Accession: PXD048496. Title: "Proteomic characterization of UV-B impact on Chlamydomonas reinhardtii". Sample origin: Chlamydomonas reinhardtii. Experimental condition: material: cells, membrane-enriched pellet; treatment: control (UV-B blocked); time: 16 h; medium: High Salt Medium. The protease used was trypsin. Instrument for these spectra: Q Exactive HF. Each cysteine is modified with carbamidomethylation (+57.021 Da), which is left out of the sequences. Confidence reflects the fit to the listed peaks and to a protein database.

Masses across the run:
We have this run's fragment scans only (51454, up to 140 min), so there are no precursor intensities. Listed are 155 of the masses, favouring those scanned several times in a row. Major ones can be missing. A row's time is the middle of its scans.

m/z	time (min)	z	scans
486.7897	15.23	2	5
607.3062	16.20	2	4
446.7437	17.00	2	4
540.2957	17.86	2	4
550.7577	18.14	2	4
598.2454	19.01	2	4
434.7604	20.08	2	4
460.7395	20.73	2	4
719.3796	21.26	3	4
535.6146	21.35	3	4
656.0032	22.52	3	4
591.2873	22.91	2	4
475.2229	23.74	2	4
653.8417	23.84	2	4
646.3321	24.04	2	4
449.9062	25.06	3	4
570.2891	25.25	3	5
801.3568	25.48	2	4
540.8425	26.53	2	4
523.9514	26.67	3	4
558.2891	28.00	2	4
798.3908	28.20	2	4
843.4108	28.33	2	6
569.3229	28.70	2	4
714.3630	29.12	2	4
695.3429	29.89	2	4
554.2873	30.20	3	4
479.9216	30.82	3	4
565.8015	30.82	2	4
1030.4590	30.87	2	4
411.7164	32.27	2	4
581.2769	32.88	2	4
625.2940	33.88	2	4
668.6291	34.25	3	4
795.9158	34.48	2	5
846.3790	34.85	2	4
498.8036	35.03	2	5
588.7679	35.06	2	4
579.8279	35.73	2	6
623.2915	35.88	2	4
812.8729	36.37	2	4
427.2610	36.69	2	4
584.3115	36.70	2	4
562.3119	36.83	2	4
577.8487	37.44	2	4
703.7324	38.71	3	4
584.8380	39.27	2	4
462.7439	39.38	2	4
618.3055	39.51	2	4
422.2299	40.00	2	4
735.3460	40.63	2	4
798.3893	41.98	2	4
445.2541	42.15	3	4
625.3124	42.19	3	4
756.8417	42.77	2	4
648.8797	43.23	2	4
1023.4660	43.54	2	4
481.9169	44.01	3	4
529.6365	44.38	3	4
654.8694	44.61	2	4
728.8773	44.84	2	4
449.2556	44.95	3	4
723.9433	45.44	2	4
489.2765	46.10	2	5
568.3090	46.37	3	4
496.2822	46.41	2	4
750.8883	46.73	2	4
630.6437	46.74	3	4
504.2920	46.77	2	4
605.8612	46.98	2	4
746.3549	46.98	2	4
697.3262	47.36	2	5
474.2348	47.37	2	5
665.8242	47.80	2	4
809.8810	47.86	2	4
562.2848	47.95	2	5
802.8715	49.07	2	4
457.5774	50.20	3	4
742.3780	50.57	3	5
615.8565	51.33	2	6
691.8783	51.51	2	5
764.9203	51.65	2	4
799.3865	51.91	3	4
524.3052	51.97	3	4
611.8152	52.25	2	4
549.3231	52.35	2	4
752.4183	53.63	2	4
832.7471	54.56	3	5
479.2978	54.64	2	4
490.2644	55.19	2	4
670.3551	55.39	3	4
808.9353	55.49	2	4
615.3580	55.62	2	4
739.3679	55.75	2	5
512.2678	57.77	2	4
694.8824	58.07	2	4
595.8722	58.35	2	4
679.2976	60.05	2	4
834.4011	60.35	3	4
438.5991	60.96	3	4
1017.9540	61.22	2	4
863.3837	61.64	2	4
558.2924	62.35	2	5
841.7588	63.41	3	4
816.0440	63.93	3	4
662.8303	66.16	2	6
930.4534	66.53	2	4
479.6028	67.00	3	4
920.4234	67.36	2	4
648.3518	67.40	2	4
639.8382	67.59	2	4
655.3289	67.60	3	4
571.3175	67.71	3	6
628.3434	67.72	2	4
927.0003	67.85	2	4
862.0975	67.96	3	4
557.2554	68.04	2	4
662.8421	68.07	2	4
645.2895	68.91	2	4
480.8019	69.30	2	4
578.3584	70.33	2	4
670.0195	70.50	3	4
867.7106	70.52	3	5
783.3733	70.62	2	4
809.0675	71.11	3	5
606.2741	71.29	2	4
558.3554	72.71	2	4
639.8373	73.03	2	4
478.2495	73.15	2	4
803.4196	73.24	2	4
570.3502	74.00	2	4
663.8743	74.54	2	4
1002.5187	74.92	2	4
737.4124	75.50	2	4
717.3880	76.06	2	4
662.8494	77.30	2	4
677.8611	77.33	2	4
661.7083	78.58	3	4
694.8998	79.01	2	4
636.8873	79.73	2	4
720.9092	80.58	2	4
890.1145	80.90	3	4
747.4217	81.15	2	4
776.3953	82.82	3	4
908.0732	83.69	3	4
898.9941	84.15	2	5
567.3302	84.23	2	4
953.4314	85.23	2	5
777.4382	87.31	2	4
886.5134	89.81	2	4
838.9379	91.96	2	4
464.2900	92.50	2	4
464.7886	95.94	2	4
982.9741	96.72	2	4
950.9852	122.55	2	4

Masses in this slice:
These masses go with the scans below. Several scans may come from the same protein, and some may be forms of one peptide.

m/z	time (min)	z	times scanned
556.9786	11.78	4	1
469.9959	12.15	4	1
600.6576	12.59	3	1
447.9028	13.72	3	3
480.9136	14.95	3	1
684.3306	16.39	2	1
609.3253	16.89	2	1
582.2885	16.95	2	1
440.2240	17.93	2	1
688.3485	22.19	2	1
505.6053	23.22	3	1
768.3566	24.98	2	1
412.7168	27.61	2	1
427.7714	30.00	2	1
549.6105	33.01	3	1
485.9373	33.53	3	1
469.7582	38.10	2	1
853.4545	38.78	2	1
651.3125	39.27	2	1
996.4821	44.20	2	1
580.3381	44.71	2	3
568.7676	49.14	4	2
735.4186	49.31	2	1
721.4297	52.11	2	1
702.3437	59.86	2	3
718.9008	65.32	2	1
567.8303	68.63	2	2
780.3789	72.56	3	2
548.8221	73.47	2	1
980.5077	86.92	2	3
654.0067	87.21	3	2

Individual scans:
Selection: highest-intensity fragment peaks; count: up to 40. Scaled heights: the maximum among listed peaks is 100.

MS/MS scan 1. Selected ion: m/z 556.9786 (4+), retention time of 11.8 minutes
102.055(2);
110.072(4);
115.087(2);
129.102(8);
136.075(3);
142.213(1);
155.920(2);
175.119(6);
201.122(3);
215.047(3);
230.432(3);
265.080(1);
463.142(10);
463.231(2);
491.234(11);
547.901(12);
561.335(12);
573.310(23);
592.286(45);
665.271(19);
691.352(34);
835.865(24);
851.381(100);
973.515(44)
Possible sequences:
1. ACDLDRDCSSGHCVTGVCR, 90%
Protein: Fungal lipase-type domain-containing protein (CHLRE_11g480250v5, A0A2K3D8M6)
Explained peaks:
imm. H	110.072
y1	175.119
int. VT	201.122
y4	491.234
y5	592.286
y17^3	665.271
y6	691.352
y7	851.381

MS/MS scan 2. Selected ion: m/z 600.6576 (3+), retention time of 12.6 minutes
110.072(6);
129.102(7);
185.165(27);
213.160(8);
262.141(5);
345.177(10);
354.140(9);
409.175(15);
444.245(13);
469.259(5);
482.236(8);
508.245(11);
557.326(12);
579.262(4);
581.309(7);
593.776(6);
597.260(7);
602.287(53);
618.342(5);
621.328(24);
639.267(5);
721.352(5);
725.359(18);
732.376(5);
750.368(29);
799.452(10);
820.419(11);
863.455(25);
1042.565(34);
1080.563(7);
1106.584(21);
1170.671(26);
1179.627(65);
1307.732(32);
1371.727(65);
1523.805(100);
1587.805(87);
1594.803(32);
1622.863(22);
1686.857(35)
Possible sequences:
1. LVSEHKDKLELVM[+15.9949]DK, 99%
Protein: CBS domain-containing protein (CHLRE_12g528000v5, A8J5B8)
Explained peaks:
imm. H	110.072
y1-H2O	129.102
a2	185.165
b2	213.160
y2	262.141
y3-CH4SO	345.177
int. SEH	354.140
y3	409.175
y4-CH4SO	444.245
b8^2	469.259
int. SEHK	482.236
y4	508.245
y5-CH4SO	557.326
b10-H2O^2	581.309
y5	621.328
y6	750.368
y7-CH4SO	799.452
y7	863.455
y9	1106.584
y10-CH4SO	1170.671
b10	1179.627
y11-CH4SO	1307.732
y11	1371.727
y13-CH4SO	1523.805
y13	1587.805
y14	1686.857

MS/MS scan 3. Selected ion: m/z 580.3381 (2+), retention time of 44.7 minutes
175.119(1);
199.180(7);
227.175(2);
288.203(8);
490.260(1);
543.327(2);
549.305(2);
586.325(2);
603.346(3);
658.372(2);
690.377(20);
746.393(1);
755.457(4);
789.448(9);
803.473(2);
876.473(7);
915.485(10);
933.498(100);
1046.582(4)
Possible sequences:
1. LIGSVSISDLR, 99%
Protein: CBS domain-containing protein (CHLRE_12g528000v5, A8J5B8)
Explained peaks:
y1	175.119
a2	199.180
b2	227.175
y2	288.203
y4	490.260
y5-NH3	586.325
y5	603.346
y6	690.377
y7	789.448
y8	876.473
y9-H2O	915.485
y9	933.498
y10	1046.582

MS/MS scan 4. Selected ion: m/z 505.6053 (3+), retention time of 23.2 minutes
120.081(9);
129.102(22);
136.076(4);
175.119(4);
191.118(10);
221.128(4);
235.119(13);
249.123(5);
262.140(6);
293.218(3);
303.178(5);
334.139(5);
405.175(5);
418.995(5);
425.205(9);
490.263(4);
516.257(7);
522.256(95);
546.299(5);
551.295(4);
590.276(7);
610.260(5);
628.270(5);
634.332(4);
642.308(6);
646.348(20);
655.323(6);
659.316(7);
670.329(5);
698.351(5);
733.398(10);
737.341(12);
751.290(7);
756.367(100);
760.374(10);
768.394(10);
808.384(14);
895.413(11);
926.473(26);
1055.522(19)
Possible sequences:
1. LKAFEGIPHPYDK, 99%
Protein: 60S ribosomal protein L13a (CHLRE_12g532550v5, A0A2K3D4X3)
Explained peaks:
imm. F	120.081
y1-H2O	129.102
imm. Y	136.076
int. PH	235.119
y2	262.140
int. FEG	334.139
int. AFEG	405.175
y3	425.205
y4	522.256
int. PHPYD	610.260
y5	659.316
y6	756.367
y8	926.473
y9	1055.522

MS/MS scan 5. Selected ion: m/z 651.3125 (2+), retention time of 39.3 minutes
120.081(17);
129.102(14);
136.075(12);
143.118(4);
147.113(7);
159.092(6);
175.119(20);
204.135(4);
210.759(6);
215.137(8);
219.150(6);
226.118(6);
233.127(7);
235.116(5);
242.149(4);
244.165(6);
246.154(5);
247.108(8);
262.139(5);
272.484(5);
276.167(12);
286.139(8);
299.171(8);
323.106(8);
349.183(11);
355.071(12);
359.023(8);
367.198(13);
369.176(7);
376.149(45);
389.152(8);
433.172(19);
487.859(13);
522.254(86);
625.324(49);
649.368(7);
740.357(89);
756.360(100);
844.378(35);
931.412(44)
Against scan 4, the neutral mass is about 213.18 Da lighter. Shared peaks include that scan's y2, y4 and y6.
Possible sequences:
1. [+27.9949]-AFEGIPHPYDK, 90%
Protein: 60S ribosomal protein L13a (CHLRE_12g532550v5, A0A2K3D4X3)
Explained peaks:
imm. F	120.081
y1-H2O	129.102
imm. Y	136.075
y1	147.113
int. PH	235.116
b2	247.108
y2	262.139
b3	376.149
b4	433.172
y4	522.254
y6	756.360

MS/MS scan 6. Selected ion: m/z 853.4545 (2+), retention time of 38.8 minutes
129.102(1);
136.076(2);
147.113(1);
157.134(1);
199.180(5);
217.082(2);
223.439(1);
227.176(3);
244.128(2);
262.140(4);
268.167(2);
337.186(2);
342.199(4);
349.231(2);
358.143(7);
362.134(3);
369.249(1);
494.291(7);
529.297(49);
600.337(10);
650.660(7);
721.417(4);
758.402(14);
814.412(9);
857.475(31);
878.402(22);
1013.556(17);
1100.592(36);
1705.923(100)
Possible sequences:
1. LLDTYSGVVGTAPAVDK, 99%
Protein: U3 small nucleolar RNA-associated protein 15 C-terminal domain-containing protein (CHLRE_03g196850v5, A0A2K3DYQ4)
Explained peaks:
y1-H2O	129.102
imm. Y	136.076
y1	147.113
a2	199.180
int. DT	217.082
b2	227.176
y2-H2O	244.128
y2	262.140
int. PAV	268.167
b3	342.199
y5	529.297
y6	600.337
y8	758.402
y9	857.475
y11	1013.556
y12	1100.592

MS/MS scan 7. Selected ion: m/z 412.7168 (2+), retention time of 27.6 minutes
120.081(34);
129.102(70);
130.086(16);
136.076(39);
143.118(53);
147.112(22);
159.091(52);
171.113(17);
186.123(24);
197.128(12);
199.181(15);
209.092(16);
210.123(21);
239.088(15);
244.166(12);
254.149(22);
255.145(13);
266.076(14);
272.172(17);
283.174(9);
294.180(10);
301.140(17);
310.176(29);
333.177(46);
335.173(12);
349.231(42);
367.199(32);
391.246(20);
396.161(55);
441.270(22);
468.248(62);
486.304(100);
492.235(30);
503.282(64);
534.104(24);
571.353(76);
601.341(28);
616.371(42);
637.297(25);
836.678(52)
Possible sequences:
1. GLWTGKY, 70%
2. other, 30%
Protein: Uncharacterized protein (CHLRE_06g304350v5, A8IN92), if the peptide is right
Explained peaks:
imm. Y	136.076
a2	143.118
imm. W	159.091
b2	171.113
y2	310.176
y3	367.199
y4	468.248
y5-NH3	637.297

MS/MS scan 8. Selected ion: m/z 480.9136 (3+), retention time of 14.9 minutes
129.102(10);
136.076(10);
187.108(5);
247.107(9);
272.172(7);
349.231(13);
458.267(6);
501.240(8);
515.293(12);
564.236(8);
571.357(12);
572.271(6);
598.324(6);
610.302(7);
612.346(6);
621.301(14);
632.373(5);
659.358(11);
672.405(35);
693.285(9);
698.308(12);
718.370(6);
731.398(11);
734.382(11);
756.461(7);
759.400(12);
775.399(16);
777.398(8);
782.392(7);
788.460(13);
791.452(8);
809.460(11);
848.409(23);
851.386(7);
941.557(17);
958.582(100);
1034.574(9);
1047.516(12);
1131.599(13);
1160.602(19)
Possible sequences:
1. EYNAGPHTISVPR, 99%
Protein: Fe-hydrogenase assembly protein (HydG, Q6PSL4)
Explained peaks:
imm. Y	136.076
y2	272.172
y5	571.357
y6	672.405
y7-H2O	791.452
y7	809.460
y10	1034.574
y11-NH3	1131.599

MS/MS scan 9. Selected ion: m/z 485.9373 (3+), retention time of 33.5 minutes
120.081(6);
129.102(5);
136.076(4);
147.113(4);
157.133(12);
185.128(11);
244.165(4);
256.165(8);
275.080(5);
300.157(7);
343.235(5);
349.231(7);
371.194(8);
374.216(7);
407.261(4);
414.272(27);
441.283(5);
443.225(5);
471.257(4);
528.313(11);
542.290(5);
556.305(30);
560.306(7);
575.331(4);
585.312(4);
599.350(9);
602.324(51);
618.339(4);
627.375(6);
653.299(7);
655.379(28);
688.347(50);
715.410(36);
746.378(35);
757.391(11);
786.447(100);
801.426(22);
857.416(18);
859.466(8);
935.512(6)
Possible sequences:
1. GKAAIDVICNPLGK, 99%
Protein: ADP,ATP carrier protein (CHLRE_08g358526v5, A8JID6)
Explained peaks:
b3-H2O^2	120.081
y1-H2O	129.102
y1	147.113
int. AAI	256.165
int. AID	300.157
int. AAID	371.194
y4	414.272
b5	441.283
y5	528.313
b6	556.305
b7	655.379
y6	688.347
y7	801.426

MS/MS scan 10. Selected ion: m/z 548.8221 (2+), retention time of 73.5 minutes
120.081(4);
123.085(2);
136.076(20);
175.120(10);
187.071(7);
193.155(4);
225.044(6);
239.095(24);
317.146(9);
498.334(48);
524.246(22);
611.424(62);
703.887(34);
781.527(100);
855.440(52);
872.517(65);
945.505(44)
Possible sequences:
1. DAEGLLPLLR, 99%
Protein: U3 small nucleolar RNA-associated protein 15 C-terminal domain-containing protein (CHLRE_03g196850v5, A0A2K3DYQ4)
Explained peaks:
y1	175.120
b2	187.071
y4	498.334
y5	611.424
y7	781.527

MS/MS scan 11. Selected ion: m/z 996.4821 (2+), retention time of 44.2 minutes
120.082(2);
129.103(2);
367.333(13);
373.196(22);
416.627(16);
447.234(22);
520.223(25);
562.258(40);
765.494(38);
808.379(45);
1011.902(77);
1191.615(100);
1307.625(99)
Possible sequences:
1. LVCAGGQDGVVQVFDANSR, 90%
Protein: U3 small nucleolar RNA-associated protein 15 C-terminal domain-containing protein (CHLRE_03g196850v5, A0A2K3DYQ4)
Explained peaks:
imm. F	120.082
b3	373.196
y4	447.234
y5	562.258
y7	808.379
y11	1191.615

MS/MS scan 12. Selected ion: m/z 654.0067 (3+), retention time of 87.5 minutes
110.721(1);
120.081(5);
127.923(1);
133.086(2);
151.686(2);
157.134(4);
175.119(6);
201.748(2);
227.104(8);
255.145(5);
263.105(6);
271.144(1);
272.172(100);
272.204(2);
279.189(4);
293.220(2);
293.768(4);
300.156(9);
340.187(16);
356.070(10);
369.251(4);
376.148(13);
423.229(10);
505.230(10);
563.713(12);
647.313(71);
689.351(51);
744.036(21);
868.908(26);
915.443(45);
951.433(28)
Possible sequences:
1. LADFLEPELITAPYDPR, 90%
Protein: Uncharacterized protein (CHLRE_06g304350v5, A8IN92)
Explained peaks:
imm. F	120.081
a2	157.134
y1	175.119
int. EP	227.104
y2-NH3	255.145
int. DF	263.105
y2	272.172
b3	300.156
int. LEP	340.187
int. PYD	376.148
int. DFLE	505.230
y5	647.313
b6	689.351
b8	915.443

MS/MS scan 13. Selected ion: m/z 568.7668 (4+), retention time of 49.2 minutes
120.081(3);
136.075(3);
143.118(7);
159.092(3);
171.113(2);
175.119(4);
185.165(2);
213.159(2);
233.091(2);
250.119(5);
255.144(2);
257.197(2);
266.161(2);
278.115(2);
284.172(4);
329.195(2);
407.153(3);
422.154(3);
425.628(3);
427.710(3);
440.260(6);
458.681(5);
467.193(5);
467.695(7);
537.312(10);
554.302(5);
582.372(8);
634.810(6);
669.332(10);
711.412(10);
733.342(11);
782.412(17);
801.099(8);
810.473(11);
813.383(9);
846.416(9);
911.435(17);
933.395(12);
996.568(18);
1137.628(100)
Possible sequences:
1. DALHPTEFCQNLLEQM[+15.9949]GPR, 90%
Protein: ADP,ATP carrier protein (CHLRE_08g358526v5, A8JID6)
Explained peaks:
imm. F	120.081
y1	175.119
y2-NH3	255.144
y3	329.195
y6-CH4SO	669.332
y6	733.342
y7	846.416
b8	911.435

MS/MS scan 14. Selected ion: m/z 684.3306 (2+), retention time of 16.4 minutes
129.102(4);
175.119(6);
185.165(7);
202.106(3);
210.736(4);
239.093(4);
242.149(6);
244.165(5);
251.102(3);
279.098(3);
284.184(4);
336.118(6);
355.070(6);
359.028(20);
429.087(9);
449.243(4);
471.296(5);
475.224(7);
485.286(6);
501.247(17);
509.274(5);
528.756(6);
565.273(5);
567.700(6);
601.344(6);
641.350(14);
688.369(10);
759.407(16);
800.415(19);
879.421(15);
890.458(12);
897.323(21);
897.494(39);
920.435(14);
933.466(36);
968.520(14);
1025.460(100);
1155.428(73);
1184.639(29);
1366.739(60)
Possible sequences:
1. DYGVSSAAAATAAGR, 90%
Protein: EF-hand domain-containing protein (CHLRE_06g283634v5, A0A2K3DPT9)
Explained peaks:
y1	175.119
a2	251.102
b2	279.098
b3	336.118
y8	688.369
y9	759.407
y11	933.466

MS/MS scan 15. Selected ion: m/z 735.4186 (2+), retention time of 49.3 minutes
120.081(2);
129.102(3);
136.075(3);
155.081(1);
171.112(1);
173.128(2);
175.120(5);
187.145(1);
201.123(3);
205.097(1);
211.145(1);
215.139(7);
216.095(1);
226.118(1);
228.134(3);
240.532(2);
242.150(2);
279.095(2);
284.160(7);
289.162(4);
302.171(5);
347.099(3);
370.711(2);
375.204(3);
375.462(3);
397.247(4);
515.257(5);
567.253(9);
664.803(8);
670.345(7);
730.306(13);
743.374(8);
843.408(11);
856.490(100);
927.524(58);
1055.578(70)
Possible sequences:
1. SLTIQAPTAEAVLR, 90%
Protein: YchJ-like middle NTF2-like domain-containing protein (CHLRE_03g196350v5, A8IWS1)
Explained peaks:
int. AV	171.112
a2	173.128
y1	175.120
int. LT-CO	187.145
b2	201.123
int. LT	215.139
int. IQ	242.150
b3-H2O	284.160
b3	302.171
b4-H2O	397.247
y8	856.490
y9	927.524
y10	1055.578

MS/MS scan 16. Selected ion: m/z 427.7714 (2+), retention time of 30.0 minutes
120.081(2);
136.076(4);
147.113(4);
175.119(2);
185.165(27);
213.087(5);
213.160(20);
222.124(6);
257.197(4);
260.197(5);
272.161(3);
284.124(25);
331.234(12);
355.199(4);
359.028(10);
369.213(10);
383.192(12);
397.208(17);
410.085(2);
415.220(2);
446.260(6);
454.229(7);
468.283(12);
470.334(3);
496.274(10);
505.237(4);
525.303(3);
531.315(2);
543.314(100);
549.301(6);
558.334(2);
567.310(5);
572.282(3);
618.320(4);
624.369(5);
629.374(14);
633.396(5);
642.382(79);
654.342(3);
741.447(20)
Possible sequences:
1. LVVPDALK, 99%
Protein: 60S ribosomal protein L13a (CHLRE_12g532550v5, A0A2K3D4X3)
Explained peaks:
y1	147.113
a2	185.165
int. PD	213.087
b2	213.160
y2	260.197
y5^2	272.161
int. PDA	284.124
y3	331.234
int. VPDA	383.192
int. PDAL	397.208
y4	446.260
y5-H2O	525.303
y5	543.314
y6-H2O	624.369
y6	642.382
y7	741.447

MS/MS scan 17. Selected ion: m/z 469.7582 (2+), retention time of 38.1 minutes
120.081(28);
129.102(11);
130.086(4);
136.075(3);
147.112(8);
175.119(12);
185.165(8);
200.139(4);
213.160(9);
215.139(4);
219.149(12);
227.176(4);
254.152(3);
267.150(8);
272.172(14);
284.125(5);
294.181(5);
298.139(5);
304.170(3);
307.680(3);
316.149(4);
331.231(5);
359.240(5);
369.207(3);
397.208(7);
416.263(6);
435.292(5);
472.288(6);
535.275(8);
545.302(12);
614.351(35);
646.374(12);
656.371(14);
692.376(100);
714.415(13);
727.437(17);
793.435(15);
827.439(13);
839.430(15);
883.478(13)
Possible sequences:
1. VFFEQLR, 90%
2. FVEFLQR, 5%
Protein: Conserved oligomeric Golgi complex subunit 6 (CHLRE_13g587750v5, A0A2K3D0V0)
Explained peaks, taking the likeliest candidate:
imm. F	120.081
y1	175.119
a2	219.149
y3	416.263
y4	545.302
y5	692.376
y6	839.430

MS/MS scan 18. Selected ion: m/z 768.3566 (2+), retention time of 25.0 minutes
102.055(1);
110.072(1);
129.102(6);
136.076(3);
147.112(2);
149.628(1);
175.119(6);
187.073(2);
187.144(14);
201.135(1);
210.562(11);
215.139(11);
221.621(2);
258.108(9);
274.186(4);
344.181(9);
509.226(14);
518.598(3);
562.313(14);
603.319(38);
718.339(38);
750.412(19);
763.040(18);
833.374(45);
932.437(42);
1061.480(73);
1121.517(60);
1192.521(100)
Possible sequences:
1. TLEMEVDDAATGQR, 99%
Protein: 60S ribosomal export protein NMD3 (CHLRE_15g640250v5, A0A2K3CWM0)
Explained peaks:
imm. E	102.055
y1	175.119
int. DA	187.073
a2	187.144
b2	215.139
int. DAA	258.108
b3	344.181
y6	603.319
y7	718.339
y8	833.374
y9	932.437
y10	1061.480
y11	1192.521

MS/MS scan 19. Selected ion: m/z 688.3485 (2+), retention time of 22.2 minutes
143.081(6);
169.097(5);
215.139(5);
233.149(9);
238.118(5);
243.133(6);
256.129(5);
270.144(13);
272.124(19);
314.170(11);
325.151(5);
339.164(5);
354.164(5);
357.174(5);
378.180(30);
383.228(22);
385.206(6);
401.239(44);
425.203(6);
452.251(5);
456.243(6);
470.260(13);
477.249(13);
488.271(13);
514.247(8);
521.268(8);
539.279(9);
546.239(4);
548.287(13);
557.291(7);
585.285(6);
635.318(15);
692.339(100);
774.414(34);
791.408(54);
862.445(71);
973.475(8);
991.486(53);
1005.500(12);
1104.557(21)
Possible sequences:
1. AAELEAVGSAVCAK, 99%
Protein: CBS domain-containing protein (CHLRE_12g528000v5, A8J5B8)
Explained peaks:
b2	143.081
int. EL-CO	215.139
int. EL	243.133
b3	272.124
int. AEL	314.170
int. EAVG	357.174
y3	378.180
b4	385.206
y4	477.249
b5	514.247
y5	548.287
a6	557.291
b6	585.285
y6	635.318
y7	692.339
y8	791.408
y9	862.445
y10-H2O	973.475
y10	991.486

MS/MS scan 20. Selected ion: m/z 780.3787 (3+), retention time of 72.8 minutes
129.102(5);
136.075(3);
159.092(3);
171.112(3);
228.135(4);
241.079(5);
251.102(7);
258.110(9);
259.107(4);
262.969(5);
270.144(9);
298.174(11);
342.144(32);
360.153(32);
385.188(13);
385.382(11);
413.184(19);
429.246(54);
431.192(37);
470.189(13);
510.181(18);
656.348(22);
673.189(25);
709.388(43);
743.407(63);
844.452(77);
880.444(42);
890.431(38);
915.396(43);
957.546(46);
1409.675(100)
Possible sequences:
1. [-17.0265]-QFTALQEETGMYITGEKPANK, 90%
Protein: ADP,ATP carrier protein (CHLRE_08g358526v5, A8JID6)
Explained peaks:
y1-H2O	129.102
imm. Y	136.075
int. QE	258.110
b2	259.107
b3-H2O	342.144
b3	360.153
b4-H2O	413.184
y4	429.246
b4	431.192
y7	743.407
y8	844.452
y9	957.546

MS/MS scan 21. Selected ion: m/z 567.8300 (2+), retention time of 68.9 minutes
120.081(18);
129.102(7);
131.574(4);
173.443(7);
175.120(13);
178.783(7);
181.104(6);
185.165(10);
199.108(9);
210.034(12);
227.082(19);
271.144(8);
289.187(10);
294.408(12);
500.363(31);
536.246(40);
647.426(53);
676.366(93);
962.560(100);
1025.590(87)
Possible sequences:
1. TATDVFVLLR, 90%
Protein: Fungal lipase-type domain-containing protein (CHLRE_11g480250v5, A0A2K3D8M6)
Explained peaks:
imm. F	120.081
y1	175.120
y4	500.363
y5	647.426
y8	962.560

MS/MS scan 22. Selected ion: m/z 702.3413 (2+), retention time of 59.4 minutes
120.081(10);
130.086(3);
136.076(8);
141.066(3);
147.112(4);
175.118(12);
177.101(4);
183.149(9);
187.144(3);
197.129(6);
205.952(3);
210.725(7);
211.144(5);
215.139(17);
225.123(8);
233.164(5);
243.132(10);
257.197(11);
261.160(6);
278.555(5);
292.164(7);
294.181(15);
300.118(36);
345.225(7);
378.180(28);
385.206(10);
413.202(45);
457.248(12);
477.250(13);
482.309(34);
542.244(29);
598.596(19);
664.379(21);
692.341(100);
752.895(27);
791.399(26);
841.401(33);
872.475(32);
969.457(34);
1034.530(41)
Compared with scan 19, the neutral mass is about 27.99 Da heavier. The peaks in common include that scan's y3, y4, y7 and y8. Shifted by that mass: scan 19's b3 to 300.118, b4 to 413.202, b5 to 542.244.
Possible sequences:
1. [+27.9949]-AAELEAVGSAVCAK, 90%
Protein: CBS domain-containing protein (CHLRE_12g528000v5, A8J5B8)
Explained peaks:
y1-NH3	130.086
y1	147.112
int. EL-CO	215.139
int. EL-H2O	225.123
int. EL	243.132
b3	300.118
y3	378.180
a4	385.206
b4	413.202
y4	477.250
b5	542.244
y7	692.341
y8	791.399

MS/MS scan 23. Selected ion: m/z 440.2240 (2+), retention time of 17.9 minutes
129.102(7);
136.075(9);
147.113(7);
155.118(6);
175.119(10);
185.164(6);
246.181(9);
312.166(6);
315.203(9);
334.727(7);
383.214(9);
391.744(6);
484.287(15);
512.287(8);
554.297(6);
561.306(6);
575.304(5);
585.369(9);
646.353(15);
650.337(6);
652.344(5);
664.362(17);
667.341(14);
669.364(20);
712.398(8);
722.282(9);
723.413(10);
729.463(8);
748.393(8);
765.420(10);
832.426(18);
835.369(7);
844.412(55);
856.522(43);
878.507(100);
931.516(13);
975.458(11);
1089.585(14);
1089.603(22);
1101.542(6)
Possible sequences: no reliable match

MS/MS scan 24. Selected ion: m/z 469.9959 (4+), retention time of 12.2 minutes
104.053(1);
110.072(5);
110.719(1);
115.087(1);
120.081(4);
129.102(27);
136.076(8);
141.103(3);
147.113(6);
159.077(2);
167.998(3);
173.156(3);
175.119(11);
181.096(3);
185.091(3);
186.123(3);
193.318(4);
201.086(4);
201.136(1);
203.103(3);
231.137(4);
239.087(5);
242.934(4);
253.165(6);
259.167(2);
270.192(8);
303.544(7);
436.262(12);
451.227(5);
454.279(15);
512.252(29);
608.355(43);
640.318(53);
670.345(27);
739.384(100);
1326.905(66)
Possible sequences:
1. LRPSPGASGTDVVQAEHR, 90%
Protein: Kinesin motor domain-containing protein (CHLRE_12g546100v5, A0A2K3D6I6)
Explained peaks:
imm. H	110.072
int. AS	159.077
y1	175.119
int. PS	185.091
int. AE	201.086
b2-NH3	253.165
b2	270.192
b4-H2O	436.262
b4	454.279
y4	512.252
b6	608.355
y5	640.318
y6	739.384

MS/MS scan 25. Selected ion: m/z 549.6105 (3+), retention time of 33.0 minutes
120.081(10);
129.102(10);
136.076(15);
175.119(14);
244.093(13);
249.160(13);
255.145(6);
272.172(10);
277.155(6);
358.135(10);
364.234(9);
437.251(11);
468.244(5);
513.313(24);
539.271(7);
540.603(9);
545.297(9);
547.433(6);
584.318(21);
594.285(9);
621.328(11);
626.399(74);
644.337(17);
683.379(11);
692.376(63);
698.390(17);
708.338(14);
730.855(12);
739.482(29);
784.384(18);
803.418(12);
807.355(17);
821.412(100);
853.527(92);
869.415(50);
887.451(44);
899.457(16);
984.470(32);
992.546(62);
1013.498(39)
Possible sequences:
1. VSDFGKNDTVFYVR, 99%
Protein: 60S ribosomal export protein NMD3 (CHLRE_15g640250v5, A0A2K3CWM0)
Explained peaks:
imm. F	120.081
imm. Y	136.076
y1	175.119
y3	437.251
y4	584.318
y5	683.379
y12^2	730.855
y7	899.457
y8	1013.498
Apparently also in the isolation window: NENIIQLPR, 2+, precursor 548.81. Ions: b2 244.093, y2 272.172, b3 358.135, y4 513.313, y5 626.399, y6 739.482

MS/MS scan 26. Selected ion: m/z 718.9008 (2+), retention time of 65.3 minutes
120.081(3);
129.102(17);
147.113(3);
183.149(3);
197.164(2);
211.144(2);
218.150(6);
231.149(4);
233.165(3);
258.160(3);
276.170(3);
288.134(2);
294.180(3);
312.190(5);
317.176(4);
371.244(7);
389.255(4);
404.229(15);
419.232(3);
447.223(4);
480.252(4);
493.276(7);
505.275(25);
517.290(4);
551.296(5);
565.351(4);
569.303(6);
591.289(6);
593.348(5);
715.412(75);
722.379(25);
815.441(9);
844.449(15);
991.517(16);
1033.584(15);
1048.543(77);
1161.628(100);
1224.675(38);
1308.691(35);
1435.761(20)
Possible sequences:
1. KFLGFEPITWAK, 99%
Protein: ADP,ATP carrier protein (CHLRE_08g358526v5, A8JID6)
Explained peaks:
imm. F	120.081
y1-H2O	129.102
y1	147.113
int. PI-CO	183.149
int. PI	211.144
y2	218.150
b2-H2O	258.160
b2	276.170
int. TW	288.134
int. PIT-H2O	294.180
int. PIT	312.190
b3-H2O	371.244
b3	389.255
y3	404.229
int. LGFE	447.223
y4	505.275
b9^2	517.290
a5	565.351
int. PITWA	569.303
b5	593.348
y6	715.412
b6	722.379
y7	844.449
y8	991.517
b9	1033.584
y9	1048.543
y10	1161.628
y11	1308.691

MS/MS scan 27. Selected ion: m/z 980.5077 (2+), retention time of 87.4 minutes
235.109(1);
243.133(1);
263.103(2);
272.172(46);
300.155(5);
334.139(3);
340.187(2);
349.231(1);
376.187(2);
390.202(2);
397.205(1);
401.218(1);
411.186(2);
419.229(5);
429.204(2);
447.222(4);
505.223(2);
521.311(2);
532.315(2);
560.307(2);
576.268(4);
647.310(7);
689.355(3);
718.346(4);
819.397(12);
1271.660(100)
The same neutral mass as scan 12, in a different charge state and at about the same time. The peaks in common include scan 12's b3, b6, y2 and y5.
Possible sequences:
1. LADFLEPELITAPYDPR, 99%
Protein: Uncharacterized protein (CHLRE_06g304350v5, A8IN92)
Explained peaks:
int. DF-CO	235.109
int. LE	243.133
int. DF	263.103
y2	272.172
b3	300.155
int. ADF	334.139
int. LEP	340.187
int. DFL	376.187
int. FLE	390.202
a4	419.229
b4	447.222
a5	532.315
b5	560.307
y5	647.310
b6	689.355
y6	718.346
y7	819.397
y11	1271.660

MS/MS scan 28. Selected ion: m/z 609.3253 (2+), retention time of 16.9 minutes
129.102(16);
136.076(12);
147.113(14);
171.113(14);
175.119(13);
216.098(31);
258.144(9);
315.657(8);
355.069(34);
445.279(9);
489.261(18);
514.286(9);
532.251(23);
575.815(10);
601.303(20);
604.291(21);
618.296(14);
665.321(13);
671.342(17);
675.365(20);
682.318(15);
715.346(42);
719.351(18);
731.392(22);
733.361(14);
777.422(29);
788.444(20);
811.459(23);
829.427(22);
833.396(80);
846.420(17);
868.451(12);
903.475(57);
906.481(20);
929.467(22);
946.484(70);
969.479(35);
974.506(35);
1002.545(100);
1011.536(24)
Possible sequences:
1. SQVDITEGIQK, 99%
Protein: 60S ribosomal export protein NMD3 (CHLRE_15g640250v5, A0A2K3CWM0)
Explained peaks:
y1-H2O	129.102
y1	147.113
b2	216.098
y2-NH3	258.144
y4	445.279
y6	675.365
y7	788.444
y8	903.475
y9	1002.545

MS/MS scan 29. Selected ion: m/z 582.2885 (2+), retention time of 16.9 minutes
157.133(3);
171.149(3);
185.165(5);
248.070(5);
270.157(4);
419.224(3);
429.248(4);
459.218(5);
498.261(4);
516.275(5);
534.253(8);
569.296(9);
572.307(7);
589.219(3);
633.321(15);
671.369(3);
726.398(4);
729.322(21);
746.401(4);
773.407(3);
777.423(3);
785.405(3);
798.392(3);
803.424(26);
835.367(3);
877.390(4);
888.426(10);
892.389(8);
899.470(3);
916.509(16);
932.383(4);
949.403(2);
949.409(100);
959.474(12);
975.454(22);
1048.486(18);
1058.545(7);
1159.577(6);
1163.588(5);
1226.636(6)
Possible sequences:
1. SCLGIVDNTGK, 99%
Protein: CBS domain-containing protein (CHLRE_12g528000v5, A8J5B8)
Explained peaks:
b2	248.070
y4	419.224
y5	534.253
y6	633.321
y7	746.401
y8-H2O	785.405
y8	803.424
y9	916.509

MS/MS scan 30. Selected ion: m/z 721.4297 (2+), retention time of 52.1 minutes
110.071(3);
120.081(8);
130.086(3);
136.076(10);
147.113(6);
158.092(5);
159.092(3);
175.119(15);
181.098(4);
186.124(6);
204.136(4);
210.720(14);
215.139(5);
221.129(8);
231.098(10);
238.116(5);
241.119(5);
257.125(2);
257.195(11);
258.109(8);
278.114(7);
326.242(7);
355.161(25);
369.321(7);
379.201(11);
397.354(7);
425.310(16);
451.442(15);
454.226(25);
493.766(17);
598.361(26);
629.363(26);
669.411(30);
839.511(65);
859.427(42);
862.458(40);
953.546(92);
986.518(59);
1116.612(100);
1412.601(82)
Possible sequences:
1. VIIYNGLAPAVVGR, 90%
Protein: U3 small nucleolar RNA-associated protein 15 C-terminal domain-containing protein (CHLRE_03g196850v5, A0A2K3DYQ4)
Explained peaks:
imm. Y	136.076
y1-NH3	158.092
y1	175.119
int. YN	278.114
b3	326.242
y6	598.361
y7	669.411
y9	839.511
y10	953.546
y11	1116.612

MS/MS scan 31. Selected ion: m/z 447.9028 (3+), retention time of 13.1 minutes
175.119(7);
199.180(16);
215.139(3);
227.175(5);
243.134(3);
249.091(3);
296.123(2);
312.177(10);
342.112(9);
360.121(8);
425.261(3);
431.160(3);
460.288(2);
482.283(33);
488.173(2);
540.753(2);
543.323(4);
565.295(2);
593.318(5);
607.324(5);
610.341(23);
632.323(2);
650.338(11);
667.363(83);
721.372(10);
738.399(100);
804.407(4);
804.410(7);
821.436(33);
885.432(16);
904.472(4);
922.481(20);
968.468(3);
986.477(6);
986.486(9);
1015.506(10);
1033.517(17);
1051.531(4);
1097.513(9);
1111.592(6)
Possible sequences:
1. LLETM[+15.9949]AGQGLHR, 99%
Protein: CBS domain-containing protein (CHLRE_12g528000v5, A8J5B8)
Explained peaks:
y1	175.119
a2	199.180
int. LE-CO	215.139
b2	227.175
int. LE	243.134
int. TM[+15.9949]	249.091
y2	312.177
y3	425.261
y4	482.283
y5-NH3	593.318
y5	610.341
y6-NH3	650.338
y6	667.363
y7-NH3	721.372
y7	738.399
y8-CH4SO	821.436
y8	885.432
y9-CH4SO	922.481
y9-H2O	968.468
y9	986.486
y10-CH4SO	1051.531
y10-H2O	1097.513

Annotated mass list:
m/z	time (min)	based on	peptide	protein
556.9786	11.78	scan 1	ACDLDRDCSSGHCVTGVCR	Fungal lipase-type domain-containing protein (A0A2K3D8M6)
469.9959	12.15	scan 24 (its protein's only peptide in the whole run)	LRPSPGASGTDVVQAEHR	Kinesin motor domain-containing protein (A0A2K3D6I6) (rests on one peptide)
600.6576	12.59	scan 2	LVSEHKDKLELVM[+15.9949]DK	CBS domain-containing protein (A8J5B8)
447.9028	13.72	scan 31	LLETM[+15.9949]AGQGLHR	CBS domain-containing protein (A8J5B8)
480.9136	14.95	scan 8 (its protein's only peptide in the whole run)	EYNAGPHTISVPR	HydG (rests on one peptide)
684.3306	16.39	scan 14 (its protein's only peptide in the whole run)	DYGVSSAAAATAAGR	EF-hand domain-containing protein (A0A2K3DPT9) (rests on one peptide)
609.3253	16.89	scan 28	SQVDITEGIQK	60S ribosomal export protein NMD3 (A0A2K3CWM0)
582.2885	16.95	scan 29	SCLGIVDNTGK	CBS domain-containing protein (A8J5B8)
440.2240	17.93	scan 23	no label	-
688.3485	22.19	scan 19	AAELEAVGSAVCAK	CBS domain-containing protein (A8J5B8)
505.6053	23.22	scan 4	LKAFEGIPHPYDK	60S ribosomal protein L13a (A0A2K3D4X3)
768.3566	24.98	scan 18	TLEMEVDDAATGQR	60S ribosomal export protein NMD3 (A0A2K3CWM0)
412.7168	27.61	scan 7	GLWTGKY (uncertain)	Uncharacterized protein (A8IN92), if the peptide is right
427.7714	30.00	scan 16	LVVPDALK	60S ribosomal protein L13a (A0A2K3D4X3)
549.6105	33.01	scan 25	VSDFGKNDTVFYVR	60S ribosomal export protein NMD3 (A0A2K3CWM0)
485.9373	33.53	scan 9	GKAAIDVICNPLGK	ADP,ATP carrier protein (A8JID6)
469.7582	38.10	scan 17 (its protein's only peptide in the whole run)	VFFEQLR	Conserved oligomeric Golgi complex subunit 6 (A0A2K3D0V0) (rests on one peptide)
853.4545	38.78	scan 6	LLDTYSGVVGTAPAVDK	U3 small nucleolar RNA-associated protein 15 C-terminal domain-containing protein (A0A2K3DYQ4)
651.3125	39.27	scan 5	[+27.9949]-AFEGIPHPYDK	60S ribosomal protein L13a (A0A2K3D4X3)
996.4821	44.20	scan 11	LVCAGGQDGVVQVFDANSR	U3 small nucleolar RNA-associated protein 15 C-terminal domain-containing protein (A0A2K3DYQ4)
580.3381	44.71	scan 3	LIGSVSISDLR	CBS domain-containing protein (A8J5B8)
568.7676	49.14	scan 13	DALHPTEFCQNLLEQM[+15.9949]GPR	ADP,ATP carrier protein (A8JID6)
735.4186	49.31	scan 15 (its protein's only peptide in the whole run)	SLTIQAPTAEAVLR	YchJ-like middle NTF2-like domain-containing protein (A8IWS1) (rests on one peptide)
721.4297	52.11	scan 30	VIIYNGLAPAVVGR	U3 small nucleolar RNA-associated protein 15 C-terminal domain-containing protein (A0A2K3DYQ4)
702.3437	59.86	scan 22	[+27.9949]-AAELEAVGSAVCAK	CBS domain-containing protein (A8J5B8)
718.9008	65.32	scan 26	KFLGFEPITWAK	ADP,ATP carrier protein (A8JID6)
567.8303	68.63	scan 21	TATDVFVLLR	Fungal lipase-type domain-containing protein (A0A2K3D8M6)
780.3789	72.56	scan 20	[-17.0265]-QFTALQEETGMYITGEKPANK	ADP,ATP carrier protein (A8JID6)
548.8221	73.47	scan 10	DAEGLLPLLR	U3 small nucleolar RNA-associated protein 15 C-terminal domain-containing protein (A0A2K3DYQ4)
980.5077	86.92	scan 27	LADFLEPELITAPYDPR	Uncharacterized protein (A8IN92)
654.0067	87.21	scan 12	LADFLEPELITAPYDPR	Uncharacterized protein (A8IN92)

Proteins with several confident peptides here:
- Scans 1 and 21: 2 peptides of Fungal lipase-type domain-containing protein (CHLRE_11g480250v5, A0A2K3D8M6). These scans cover residues 287-296 and 580-598 of its 663 residues.
- Scans 2, 3, 19, 22, 29 and 31: 5 peptides of CBS domain-containing protein (CHLRE_12g528000v5, A8J5B8). These scans cover residues 98-111, 199-213, 247-268 and 334-345 of its 409 residues.
- Scans 4, 5 and 16: 3 peptides of 60S ribosomal protein L13a (CHLRE_12g532550v5, A0A2K3D4X3). These scans cover residues 88-100 and 104-111 of its 173 residues.
- Scans 6, 10, 11 and 30: 4 peptides of U3 small nucleolar RNA-associated protein 15 C-terminal domain-containing protein (CHLRE_03g196850v5, A0A2K3DYQ4). These scans cover residues 66-79, 99-117, 438-447 and 469-485 of its 524 residues.
- Scans 9, 13, 20 and 26: 4 peptides of ADP,ATP carrier protein (CHLRE_08g358526v5, A8JID6). These scans cover residues 79-90, 182-200, 494-507 and 552-572 of its 577 residues.
- Scans 18, 25 and 28: 3 peptides of 60S ribosomal export protein NMD3 (CHLRE_15g640250v5, A0A2K3CWM0). These scans cover residues 43-53, 396-409 and 481-494 of its 612 residues.